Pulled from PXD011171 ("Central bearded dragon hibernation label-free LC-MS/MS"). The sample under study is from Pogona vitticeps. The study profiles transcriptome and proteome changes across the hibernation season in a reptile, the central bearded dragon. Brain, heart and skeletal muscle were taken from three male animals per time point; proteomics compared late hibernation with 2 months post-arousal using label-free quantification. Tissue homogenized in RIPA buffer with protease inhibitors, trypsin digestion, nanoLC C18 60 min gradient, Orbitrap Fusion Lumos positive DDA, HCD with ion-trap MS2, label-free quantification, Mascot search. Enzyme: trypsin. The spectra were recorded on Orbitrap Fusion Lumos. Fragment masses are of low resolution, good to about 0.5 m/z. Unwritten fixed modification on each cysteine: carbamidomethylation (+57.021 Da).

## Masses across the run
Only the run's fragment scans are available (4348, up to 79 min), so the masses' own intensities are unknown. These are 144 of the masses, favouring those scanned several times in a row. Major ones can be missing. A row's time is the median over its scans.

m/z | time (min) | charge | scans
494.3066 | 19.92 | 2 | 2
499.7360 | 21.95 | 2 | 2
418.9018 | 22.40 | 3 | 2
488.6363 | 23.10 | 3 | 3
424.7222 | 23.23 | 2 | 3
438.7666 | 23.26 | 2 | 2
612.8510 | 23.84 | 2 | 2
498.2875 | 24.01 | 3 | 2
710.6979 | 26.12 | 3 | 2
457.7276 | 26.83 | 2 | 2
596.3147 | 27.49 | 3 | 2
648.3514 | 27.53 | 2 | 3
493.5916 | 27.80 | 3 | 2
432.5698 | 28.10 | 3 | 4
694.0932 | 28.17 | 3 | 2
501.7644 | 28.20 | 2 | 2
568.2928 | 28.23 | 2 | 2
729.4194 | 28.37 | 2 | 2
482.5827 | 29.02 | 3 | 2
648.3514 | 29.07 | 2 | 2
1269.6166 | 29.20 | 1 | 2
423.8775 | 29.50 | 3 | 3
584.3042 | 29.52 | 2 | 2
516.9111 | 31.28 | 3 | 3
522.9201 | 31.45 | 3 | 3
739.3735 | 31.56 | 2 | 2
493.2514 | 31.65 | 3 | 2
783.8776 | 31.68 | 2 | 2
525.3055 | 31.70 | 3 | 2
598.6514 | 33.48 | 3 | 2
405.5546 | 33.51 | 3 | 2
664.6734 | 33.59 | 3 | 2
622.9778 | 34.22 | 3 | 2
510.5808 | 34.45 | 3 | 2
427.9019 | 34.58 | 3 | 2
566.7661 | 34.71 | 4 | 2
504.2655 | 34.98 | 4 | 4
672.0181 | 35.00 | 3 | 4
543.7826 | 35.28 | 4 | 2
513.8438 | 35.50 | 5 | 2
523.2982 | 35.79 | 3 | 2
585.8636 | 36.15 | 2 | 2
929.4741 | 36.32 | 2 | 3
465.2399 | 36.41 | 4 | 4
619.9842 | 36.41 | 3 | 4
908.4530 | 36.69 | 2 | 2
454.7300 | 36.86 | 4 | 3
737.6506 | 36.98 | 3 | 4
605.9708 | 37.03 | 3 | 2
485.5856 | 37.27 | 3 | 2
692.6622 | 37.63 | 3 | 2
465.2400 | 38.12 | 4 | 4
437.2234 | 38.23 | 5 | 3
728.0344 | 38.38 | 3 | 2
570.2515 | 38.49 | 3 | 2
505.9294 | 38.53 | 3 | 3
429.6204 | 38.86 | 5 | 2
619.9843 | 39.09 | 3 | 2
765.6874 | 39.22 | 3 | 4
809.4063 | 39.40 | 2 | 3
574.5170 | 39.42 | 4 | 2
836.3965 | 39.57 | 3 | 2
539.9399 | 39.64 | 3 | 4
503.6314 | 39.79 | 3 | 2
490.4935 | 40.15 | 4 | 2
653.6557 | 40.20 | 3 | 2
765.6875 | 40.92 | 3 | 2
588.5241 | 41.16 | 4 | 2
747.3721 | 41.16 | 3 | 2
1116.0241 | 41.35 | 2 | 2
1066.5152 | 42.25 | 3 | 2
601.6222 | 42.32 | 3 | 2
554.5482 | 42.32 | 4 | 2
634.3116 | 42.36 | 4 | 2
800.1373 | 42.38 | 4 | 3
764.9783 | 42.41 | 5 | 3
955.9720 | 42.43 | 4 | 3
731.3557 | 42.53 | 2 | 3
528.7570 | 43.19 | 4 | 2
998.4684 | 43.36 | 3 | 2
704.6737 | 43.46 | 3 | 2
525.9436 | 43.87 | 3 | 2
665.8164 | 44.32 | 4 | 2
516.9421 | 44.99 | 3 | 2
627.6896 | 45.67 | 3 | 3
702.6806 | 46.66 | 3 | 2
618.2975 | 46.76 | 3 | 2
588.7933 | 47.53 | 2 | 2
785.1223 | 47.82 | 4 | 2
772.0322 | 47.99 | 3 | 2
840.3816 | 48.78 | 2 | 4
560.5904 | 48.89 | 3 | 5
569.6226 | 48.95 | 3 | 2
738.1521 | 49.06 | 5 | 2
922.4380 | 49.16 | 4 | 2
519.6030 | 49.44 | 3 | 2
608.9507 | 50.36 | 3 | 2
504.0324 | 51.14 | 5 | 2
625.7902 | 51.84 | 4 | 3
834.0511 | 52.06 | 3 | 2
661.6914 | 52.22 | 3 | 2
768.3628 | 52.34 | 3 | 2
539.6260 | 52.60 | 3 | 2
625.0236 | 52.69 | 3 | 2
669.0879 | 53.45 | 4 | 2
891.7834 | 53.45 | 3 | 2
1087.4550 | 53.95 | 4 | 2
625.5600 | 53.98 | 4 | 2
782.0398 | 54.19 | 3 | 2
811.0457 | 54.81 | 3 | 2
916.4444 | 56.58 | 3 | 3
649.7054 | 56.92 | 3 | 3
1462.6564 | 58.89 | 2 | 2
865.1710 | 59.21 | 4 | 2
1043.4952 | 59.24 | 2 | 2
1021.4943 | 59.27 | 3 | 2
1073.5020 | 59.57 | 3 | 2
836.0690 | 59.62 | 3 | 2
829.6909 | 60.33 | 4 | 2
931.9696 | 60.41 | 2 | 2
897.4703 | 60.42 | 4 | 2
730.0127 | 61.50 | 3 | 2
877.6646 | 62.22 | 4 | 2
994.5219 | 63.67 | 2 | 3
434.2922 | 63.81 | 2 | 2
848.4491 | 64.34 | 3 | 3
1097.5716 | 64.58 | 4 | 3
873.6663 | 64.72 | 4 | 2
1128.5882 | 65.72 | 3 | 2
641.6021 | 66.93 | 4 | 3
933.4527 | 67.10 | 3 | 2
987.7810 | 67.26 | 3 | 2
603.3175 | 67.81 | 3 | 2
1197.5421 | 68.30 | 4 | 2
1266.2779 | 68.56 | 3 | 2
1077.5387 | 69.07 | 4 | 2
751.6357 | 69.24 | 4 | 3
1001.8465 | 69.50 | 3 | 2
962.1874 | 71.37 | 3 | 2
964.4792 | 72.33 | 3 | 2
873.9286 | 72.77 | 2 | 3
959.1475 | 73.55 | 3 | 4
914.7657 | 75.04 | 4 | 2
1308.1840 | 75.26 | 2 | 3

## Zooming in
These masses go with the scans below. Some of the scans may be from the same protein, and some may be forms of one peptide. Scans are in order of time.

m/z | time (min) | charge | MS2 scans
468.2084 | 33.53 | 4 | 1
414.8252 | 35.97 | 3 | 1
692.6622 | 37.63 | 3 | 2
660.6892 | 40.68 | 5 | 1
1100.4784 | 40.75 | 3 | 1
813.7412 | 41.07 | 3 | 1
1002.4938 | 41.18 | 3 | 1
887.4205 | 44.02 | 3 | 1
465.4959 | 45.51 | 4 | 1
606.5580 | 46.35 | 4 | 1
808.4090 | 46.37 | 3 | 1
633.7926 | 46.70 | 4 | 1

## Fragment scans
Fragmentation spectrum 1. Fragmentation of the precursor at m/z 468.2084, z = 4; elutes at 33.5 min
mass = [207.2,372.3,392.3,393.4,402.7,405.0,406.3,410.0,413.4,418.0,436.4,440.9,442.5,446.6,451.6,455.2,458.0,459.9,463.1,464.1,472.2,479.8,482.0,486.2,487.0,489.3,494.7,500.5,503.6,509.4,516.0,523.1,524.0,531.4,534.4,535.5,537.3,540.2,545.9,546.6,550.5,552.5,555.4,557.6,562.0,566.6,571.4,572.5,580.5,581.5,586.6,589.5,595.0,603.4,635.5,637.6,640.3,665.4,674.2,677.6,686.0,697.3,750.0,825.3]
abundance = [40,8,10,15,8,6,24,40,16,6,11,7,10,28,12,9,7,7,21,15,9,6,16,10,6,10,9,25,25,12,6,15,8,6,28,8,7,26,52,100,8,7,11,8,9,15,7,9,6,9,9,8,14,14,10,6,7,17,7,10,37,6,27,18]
Likeliest peptide: SFHKTCFHCMACRK
How sure: confident
Could also be: n/a
From: Cysteine and glycine-rich protein 3 (CSRP3, A0A6J0SQ70)
Fragment annotation: a2 at 207.2 | b3 at 372.3 | y6++ at 413.4 | y3 at 463.1 | y7++ at 482.0 | b4 or y11+++ at 500.5 | y4 at 534.4 | y4 M+1 at 535.5 | y12+++ at 545.9 | y8++ at 555.4 | b9++ at 603.4 | y9++ at 635.5 | y5 at 665.4 | y10++ at 686.0 | y11++ at 750.0 | y6 at 825.3

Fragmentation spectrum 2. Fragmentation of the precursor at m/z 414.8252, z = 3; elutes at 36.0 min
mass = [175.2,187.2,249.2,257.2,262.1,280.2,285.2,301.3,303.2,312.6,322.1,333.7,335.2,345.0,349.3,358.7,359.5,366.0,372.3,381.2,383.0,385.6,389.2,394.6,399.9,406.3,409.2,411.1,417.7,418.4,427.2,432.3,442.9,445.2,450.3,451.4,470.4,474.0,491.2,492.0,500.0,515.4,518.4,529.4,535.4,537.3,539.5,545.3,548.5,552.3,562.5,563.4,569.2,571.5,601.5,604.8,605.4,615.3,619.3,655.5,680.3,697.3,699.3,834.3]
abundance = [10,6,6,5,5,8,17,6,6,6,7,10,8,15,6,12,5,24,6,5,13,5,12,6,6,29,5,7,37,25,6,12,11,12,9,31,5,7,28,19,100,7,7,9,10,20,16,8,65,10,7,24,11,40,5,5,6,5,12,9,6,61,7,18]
Likeliest peptide: TCFHCMACR
How sure: confident
Could also be: n/a
From: Cysteine and glycine-rich protein 3 (CSRP3, A0A6J0SQ70)
Fragment annotation: y1 at 175.2 | b2 at 262.1 | y2 at 335.2 | y5++ at 349.3 | y3-NH3 at 389.2 | y3 at 406.3 | y6++ at 417.7 | y7++ at 491.2 | y4 at 537.3 | y8++ at 571.5 | y5 at 697.3 | y6 at 834.3

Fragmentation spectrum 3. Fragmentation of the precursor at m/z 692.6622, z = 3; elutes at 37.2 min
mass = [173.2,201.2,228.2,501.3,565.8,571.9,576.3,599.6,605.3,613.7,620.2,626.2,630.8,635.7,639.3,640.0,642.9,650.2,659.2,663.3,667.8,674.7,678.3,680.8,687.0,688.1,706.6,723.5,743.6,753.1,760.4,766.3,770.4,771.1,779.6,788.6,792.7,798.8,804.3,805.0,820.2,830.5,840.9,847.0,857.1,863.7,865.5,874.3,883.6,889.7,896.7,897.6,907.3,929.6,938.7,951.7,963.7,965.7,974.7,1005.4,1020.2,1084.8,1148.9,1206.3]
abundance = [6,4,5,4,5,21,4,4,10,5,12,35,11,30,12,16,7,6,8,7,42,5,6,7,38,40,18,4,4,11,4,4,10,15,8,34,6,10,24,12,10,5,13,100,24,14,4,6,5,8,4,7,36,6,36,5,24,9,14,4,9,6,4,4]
Likeliest peptide: TVYHAEEIQCNGRSFHK
How sure: confident
Could also be: n/a
From: Cysteine and glycine-rich protein 3 (CSRP3, A0A6J0SQ70)
Fragment annotation: a2 at 173.2 | b2 at 201.2 | y14+++ at 571.9 | y15+++ at 626.2 | y16+++ at 659.2 | p-H2O+++ at 687.0 | y11++ at 688.1 | y12++ at 753.1 | b13-H2O++ at 771.1 | y13-H2O++ or b13++ at 779.6 | y13++ at 788.6 | b7 at 830.5 | y14++ at 857.1 | y15++ at 938.7 | b16++ at 965.7 | y8 at 1005.4

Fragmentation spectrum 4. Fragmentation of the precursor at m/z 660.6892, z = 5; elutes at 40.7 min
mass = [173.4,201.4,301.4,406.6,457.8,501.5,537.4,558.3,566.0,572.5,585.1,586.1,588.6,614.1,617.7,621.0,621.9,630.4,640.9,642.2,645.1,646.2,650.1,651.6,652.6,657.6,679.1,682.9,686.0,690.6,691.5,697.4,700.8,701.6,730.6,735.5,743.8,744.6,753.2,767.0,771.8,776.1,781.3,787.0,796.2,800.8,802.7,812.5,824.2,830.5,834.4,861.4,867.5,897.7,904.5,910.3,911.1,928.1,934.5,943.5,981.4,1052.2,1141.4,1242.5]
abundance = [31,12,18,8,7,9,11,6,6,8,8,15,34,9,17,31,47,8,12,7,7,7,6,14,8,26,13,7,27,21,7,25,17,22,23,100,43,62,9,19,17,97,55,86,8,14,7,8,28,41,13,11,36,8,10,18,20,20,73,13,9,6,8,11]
Compared with scan 2, this peptide measures about 2056.96 Da heavier. Shared peaks include that scan's y4, y5 and y6.
Likeliest peptide: TVYHAEEIQCNGRSFHKTCFHCMACR
How sure: confident
Could also be: n/a
From: Cysteine and glycine-rich protein 3 (CSRP3, A0A6J0SQ70)
Fragment annotation: a2 at 173.4 | b2 at 201.4 | b4 at 501.5 | y4 at 537.4 | b5 at 572.5 | y9++ at 621.9 | y10++ at 686.0 | y16+++ at 690.6 | y5 at 697.4 | b6 at 701.6 | y17+++ at 743.8 | b7-H2O at 812.5 | b7 at 830.5 | y6 at 834.4 | y20+++ at 867.5 | y21+++ at 910.3 | b8 at 943.5 | y7 at 981.4 | y8 at 1141.4 | y9 at 1242.5

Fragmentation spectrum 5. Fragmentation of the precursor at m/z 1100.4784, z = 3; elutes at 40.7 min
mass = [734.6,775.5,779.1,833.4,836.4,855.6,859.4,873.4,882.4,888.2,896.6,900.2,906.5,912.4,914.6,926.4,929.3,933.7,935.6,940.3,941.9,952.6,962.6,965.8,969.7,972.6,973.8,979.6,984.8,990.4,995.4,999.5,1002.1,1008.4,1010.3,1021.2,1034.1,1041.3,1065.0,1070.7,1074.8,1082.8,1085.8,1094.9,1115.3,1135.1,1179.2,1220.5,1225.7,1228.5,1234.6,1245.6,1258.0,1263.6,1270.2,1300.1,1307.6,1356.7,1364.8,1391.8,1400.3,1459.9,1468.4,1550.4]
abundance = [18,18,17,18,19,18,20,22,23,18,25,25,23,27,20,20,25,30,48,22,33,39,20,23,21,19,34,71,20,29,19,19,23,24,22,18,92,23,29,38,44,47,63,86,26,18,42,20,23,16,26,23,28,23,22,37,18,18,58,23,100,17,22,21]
Against scan 3, this peptide measures about 1223.45 Da heavier. Moved by the same mass, divided by the ion's charge: scan 3's y11++ to 1300.1 (y20++ here), y12++ to 1364.8 (y21++ here), y13++ to 1400.3 (y22++ here), y14+++ to 979.6 (y23+++ here), y15++ to 1550.4 (y24++ here).
Likeliest peptide: TVYHAEEIQCNGRSFHKTCFHCMACR
How sure: fairly confident
Could also be: n/a
From: Cysteine and glycine-rich protein 3 (CSRP3, A0A6J0SQ70)
Fragment annotation: y22+++ at 933.7 | y23+++ at 979.6 | y24+++ at 1034.1 | p-H2O+++ at 1094.9 | y17++ at 1115.3 | y18++ at 1179.2 | y20++ at 1300.1 | y21++ at 1364.8 | y22++ at 1400.3 | y24++ at 1550.4

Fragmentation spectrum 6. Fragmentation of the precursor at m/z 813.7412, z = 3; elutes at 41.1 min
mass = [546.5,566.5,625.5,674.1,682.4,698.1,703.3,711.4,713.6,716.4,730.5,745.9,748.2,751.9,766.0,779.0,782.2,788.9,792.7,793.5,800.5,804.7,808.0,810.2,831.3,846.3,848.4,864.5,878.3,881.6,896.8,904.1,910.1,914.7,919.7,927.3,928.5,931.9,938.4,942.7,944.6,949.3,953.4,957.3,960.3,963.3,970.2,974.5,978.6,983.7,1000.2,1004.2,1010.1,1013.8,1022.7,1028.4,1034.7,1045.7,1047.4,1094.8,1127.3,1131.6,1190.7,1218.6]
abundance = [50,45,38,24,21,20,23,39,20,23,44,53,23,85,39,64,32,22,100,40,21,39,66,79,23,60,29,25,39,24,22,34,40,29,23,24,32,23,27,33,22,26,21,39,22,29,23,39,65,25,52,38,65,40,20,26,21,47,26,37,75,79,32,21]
Likeliest peptide: SVYAAEKIM[Oxidation]GGGKPWHKTCFR
How sure: confident
Could also be: n/a
From: Cysteine and glycine-rich protein 3 (CSRP3, A0A6J0SQ70)
Fragment annotation: b14++ at 703.3 | y5 at 711.4 | y19+++ at 751.9 | p-H2O+++ at 808.0 | y6-NH3 at 831.3 | y14++ at 846.3 | y6 at 848.4 | y15++ at 910.1 | y16++ at 974.5 | y17++ at 1010.1 | y7 at 1034.7 | y18++ at 1045.7 | y19++ at 1127.3 | y8 at 1131.6

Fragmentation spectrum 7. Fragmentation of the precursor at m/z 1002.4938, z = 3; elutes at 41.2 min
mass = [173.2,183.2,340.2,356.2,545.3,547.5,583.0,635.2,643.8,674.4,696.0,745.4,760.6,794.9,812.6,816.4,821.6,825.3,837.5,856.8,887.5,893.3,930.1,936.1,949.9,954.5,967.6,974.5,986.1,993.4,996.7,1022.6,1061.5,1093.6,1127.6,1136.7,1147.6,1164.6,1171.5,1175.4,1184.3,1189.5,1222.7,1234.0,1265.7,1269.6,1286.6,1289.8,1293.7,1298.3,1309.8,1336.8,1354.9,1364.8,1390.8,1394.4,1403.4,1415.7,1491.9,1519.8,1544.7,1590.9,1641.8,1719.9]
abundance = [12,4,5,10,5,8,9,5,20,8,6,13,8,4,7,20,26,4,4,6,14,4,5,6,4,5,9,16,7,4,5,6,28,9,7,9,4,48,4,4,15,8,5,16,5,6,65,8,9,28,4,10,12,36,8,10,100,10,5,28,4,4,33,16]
Likeliest peptide: TVPIEVNQRGQAAPEEPQSSAAAENRAQG
How sure: confident
Could also be: n/a
From: Stress-induced protein 1-like (LOC110090600, A0ABM5ELZ5)
Fragment annotation: a2 at 173.2 | b2-H2O at 183.2 | y5 at 545.3 | y13++ at 643.8 | y6 at 674.4 | y7 at 745.4 | y16-H2O++ at 812.6 | y8 at 816.4 | y16++ at 821.6 | y17++ at 856.8 | y9 at 887.5 | y27+++ at 936.1 | y10 at 974.5 | p-H2O+++ at 996.7 | y11 at 1061.5 | y12-H2O at 1171.5 | y23++ at 1184.3 | y12 at 1189.5 | b11 at 1222.7 | y24++ at 1234.0 | a12 at 1265.7 | y13-NH3 at 1269.6 | y13 at 1286.6 | b12 at 1293.7 | y25++ at 1298.3 | a13 at 1336.8 | y26++ at 1354.9 | b13 at 1364.8 | y27-H2O++ at 1394.4 | y27++ at 1403.4 | y14 at 1415.7 | y15 at 1544.7 | b15 at 1590.9 | y16 at 1641.8 | b16 at 1719.9

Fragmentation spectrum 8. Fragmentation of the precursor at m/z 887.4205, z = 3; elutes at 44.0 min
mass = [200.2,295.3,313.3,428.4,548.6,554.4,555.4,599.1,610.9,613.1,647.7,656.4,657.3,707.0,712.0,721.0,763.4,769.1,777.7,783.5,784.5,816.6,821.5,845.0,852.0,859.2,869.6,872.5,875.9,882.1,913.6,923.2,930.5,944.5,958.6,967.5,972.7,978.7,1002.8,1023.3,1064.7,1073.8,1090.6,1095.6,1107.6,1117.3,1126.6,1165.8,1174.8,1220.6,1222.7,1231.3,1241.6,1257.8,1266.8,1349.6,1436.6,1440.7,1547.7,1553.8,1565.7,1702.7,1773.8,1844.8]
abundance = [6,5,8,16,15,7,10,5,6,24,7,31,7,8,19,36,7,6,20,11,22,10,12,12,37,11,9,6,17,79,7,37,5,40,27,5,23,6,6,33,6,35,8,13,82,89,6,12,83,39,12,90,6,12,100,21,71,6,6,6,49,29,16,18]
Likeliest peptide: KALDSTTVAAHESEIYCKTCYGR
How sure: confident
Could also be: n/a
From: Cysteine and glycine-rich protein 3 (CSRP3, A0A6J0SQ70)
Fragment annotation: b2 at 200.2 | b3-H2O at 295.3 | b3 at 313.3 | b4 at 428.4 | b11++ at 548.6 | y8++ at 554.4 | y4 at 555.4 | y9++ at 610.9 | b12++ at 613.1 | y5 or b13++ at 656.4 | b14-H2O++ at 712.0 | b14++ at 721.0 | b15++ at 777.7 | y12++ at 783.5 | y6 at 784.5 | b8 at 816.6 | y21+++ at 821.5 | y22+++ at 845.0 | y13++ at 852.0 | b16++ at 859.2 | b9-H2O at 869.6 | y15++ at 923.2 | y7 at 944.5 | b10 at 958.6 | y16++ at 972.7 | y17++ at 1023.3 | y18-H2O++ at 1064.7 | y18++ at 1073.8 | y8-NH3 at 1090.6 | b11 at 1095.6 | y8 at 1107.6 | y19++ at 1117.3 | y20-H2O++ at 1165.8 | y20++ at 1174.8 | y9 at 1220.6 | y21++ at 1231.3 | y22-H2O++ at 1257.8 | y22++ at 1266.8 | y10 at 1349.6 | y11 at 1436.6 | b14 at 1440.7 | y12-H2O at 1547.7 | b15 at 1553.8 | y12 at 1565.7 | y13 at 1702.7 | y14 at 1773.8 | y15 at 1844.8

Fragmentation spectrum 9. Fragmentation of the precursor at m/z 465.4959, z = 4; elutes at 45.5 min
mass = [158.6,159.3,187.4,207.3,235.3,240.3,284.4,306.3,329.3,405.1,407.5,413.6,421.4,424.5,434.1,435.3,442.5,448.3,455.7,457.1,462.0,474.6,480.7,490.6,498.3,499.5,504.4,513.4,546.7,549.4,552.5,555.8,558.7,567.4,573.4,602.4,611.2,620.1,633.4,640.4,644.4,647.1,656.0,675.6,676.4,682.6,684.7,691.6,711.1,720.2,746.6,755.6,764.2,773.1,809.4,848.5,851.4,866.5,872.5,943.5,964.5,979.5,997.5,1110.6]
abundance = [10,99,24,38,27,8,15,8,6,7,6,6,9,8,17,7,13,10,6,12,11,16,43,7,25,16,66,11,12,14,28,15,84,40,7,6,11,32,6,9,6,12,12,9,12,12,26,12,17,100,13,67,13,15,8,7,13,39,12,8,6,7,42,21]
Relative to scan 6, this peptide measures about 580.25 Da lighter. Moved by the same mass, divided by the ion's charge: that scan's y14++ to 555.8 (y10++ here), y15++ to 620.1 (y11++ here), y16++ to 684.7 (y12++ here), y17++ to 720.2 (y13++ here), y18++ to 755.6 (y14++ here).
Likeliest peptide: SVYAAEKIMGGGKPWHK
How sure: confident
Could also be: n/a
From: Cysteine and glycine-rich protein 3 (CSRP3, A0A6J0SQ70)
Fragment annotation: imm(W) at 159.3 | y4++ or y2 at 284.4 | y7++ at 405.1 | y11+++ at 413.6 | y8++ at 434.1 | y13+++ at 480.7 | y14+++ at 504.4 | y4-H2O at 549.4 | y10++ at 555.8 | y15+++ at 558.7 | y4 at 567.4 | y11++ at 620.1 | b13++ at 647.1 | y12-H2O++ at 675.6 | y12++ at 684.7 | y13++ at 720.2 | y14-H2O++ at 746.6 | y14++ at 755.6 | y7 at 809.4 | y8 at 866.5 | y9 at 997.5 | y10 at 1110.6

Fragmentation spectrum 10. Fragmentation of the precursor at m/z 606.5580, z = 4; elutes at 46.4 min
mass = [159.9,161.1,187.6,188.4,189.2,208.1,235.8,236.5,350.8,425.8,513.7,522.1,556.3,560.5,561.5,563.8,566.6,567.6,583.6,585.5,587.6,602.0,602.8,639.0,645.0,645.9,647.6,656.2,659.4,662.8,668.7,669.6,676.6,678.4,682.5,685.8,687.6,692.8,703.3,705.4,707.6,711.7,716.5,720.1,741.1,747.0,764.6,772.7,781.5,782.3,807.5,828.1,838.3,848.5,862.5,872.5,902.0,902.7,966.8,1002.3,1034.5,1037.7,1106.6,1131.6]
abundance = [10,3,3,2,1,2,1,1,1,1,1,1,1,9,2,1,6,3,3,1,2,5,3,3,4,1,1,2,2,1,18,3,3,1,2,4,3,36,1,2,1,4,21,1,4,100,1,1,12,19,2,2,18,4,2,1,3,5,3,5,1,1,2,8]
Relative to scan 6, this peptide measures about 16.00 Da lighter. The peaks in common include that scan's y6 and y8. Moved by the same mass, divided by the ion's charge: scan 6's y14++ to 838.3, y15++ to 902.0, y16++ to 966.8, y17++ to 1002.3.
Likeliest peptide: SVYAAEKIMGGGKPWHKTCFR
How sure: confident
Could also be: n/a
From: Cysteine and glycine-rich protein 3 (CSRP3, A0A6J0SQ70)
Fragment annotation: y8++ at 566.6 | y16+++ at 645.0 | y17+++ at 668.7 | y11++ at 687.6 | y13++ at 781.5 | y14++ at 838.3 | y6 at 848.5 | b8 at 862.5 | y15++ at 902.0 | y16++ at 966.8 | y17++ at 1002.3 | y8 at 1131.6

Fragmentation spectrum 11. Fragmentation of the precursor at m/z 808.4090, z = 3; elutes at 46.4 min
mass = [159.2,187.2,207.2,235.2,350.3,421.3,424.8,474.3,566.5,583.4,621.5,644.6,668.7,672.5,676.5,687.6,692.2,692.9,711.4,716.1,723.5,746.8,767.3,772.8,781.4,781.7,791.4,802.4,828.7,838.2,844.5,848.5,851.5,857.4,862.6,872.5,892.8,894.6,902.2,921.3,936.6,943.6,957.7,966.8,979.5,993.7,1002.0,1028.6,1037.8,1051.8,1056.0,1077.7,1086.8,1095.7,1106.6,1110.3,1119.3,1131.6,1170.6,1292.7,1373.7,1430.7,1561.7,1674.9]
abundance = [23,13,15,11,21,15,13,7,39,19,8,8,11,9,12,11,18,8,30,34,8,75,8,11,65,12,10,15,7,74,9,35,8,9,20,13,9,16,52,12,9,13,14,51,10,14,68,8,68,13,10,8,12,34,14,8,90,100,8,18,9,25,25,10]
The same neutral mass as scan 10, in a different charge state and at about the same time. The peaks in common include scan 10's y8++, y11++, y13++, y14++, y15++, y16++, y17++ and y17+++.
Likeliest peptide: SVYAAEKIMGGGKPWHKTCFR
How sure: confident
Could also be: n/a
From: Cysteine and glycine-rich protein 3 (CSRP3, A0A6J0SQ70)
Fragment annotation: imm(W) at 159.2 | b2 at 187.2 | b3 at 350.3 | b4 at 421.3 | y6++ at 424.8 | b5-H2O at 474.3 | y8++ at 566.5 | y4 at 583.4 | b6 at 621.5 | y17+++ at 668.7 | y11++ at 687.6 | y18+++ at 692.2 | y5 at 711.4 | y12++ at 716.1 | y19+++ at 746.8 | y13++ at 781.4 | y14++ at 838.2 | b8-H2O at 844.5 | y6 at 848.5 | b16++ at 857.4 | b8 at 862.6 | y15++ at 902.2 | b17++ at 921.3 | y16-H2O++ at 957.7 | y16++ at 966.8 | b9 at 993.7 | y17++ at 1002.0 | y18-H2O++ at 1028.6 | y18++ at 1037.8 | b19++ at 1051.8 | y19-H2O++ at 1110.3 | y19++ at 1119.3 | y8 at 1131.6 | b13 at 1292.7 | y11 at 1373.7 | y12 at 1430.7 | y13 at 1561.7 | y14 at 1674.9

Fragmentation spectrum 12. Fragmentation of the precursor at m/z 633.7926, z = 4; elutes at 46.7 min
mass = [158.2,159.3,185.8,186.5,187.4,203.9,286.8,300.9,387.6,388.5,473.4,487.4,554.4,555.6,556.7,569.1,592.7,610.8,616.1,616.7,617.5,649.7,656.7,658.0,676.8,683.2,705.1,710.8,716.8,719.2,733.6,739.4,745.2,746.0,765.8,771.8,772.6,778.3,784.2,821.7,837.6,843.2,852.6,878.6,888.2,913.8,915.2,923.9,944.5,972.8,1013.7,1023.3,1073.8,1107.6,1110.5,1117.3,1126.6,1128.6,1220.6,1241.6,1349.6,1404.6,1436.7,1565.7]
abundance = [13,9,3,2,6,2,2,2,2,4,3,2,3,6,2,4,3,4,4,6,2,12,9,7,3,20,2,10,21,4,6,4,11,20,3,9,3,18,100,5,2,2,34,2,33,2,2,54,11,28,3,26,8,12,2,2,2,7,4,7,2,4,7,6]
Against scan 8, this peptide measures about 128.10 Da lighter. Shared peaks include scan 8's y9, y9++, y10, y11, y12, y16++, y17++ and y18++. Moved by the same mass, divided by the ion's charge: that scan's y12++ to 719.2 (y11++ here).
Likeliest peptide: ALDSTTVAAHESEIYCKTCYGR
How sure: confident
Could also be: n/a
From: Cysteine and glycine-rich protein 3 (CSRP3, A0A6J0SQ70)
Fragment annotation: y1-NH3 at 158.2 | y8++ at 554.4 | b12++ at 592.7 | y9++ at 610.8 | b13++ or y5 at 656.7 | y11++ at 719.2 | y19+++ at 745.2 | y14-H2O++ at 878.6 | y7 at 944.5 | y16++ at 972.8 | y17++ at 1023.3 | y18++ at 1073.8 | y8 at 1107.6 | y9 at 1220.6 | y10 at 1349.6 | y11 at 1436.7 | y12 at 1565.7

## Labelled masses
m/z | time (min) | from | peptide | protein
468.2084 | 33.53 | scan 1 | SFHKTCFHCMACRK | CSRP3
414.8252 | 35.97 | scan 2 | TCFHCMACR | CSRP3
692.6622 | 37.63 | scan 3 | TVYHAEEIQCNGRSFHK | CSRP3
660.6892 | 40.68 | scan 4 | TVYHAEEIQCNGRSFHKTCFHCMACR | CSRP3
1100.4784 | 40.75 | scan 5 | TVYHAEEIQCNGRSFHKTCFHCMACR | CSRP3
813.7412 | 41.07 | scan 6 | SVYAAEKIM[Oxidation]GGGKPWHKTCFR | CSRP3
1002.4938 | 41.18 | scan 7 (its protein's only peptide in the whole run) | TVPIEVNQRGQAAPEEPQSSAAAENRAQG | Stress-induced protein 1-like (A0ABM5ELZ5) (rests on one peptide)
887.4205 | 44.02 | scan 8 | KALDSTTVAAHESEIYCKTCYGR | CSRP3
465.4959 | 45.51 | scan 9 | SVYAAEKIMGGGKPWHK | CSRP3
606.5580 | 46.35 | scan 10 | SVYAAEKIMGGGKPWHKTCFR | CSRP3
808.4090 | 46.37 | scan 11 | SVYAAEKIMGGGKPWHKTCFR | CSRP3
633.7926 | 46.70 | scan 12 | ALDSTTVAAHESEIYCKTCYGR | CSRP3

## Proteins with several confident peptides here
- Scans 1, 2, 3, 4, 5, 6, 8, 9, 10, 11 and 12: 8 peptides of Cysteine and glycine-rich protein 3 (CSRP3, A0A6J0SQ70). These scans cover residues 16-64 and 127-147 of its 194 residues.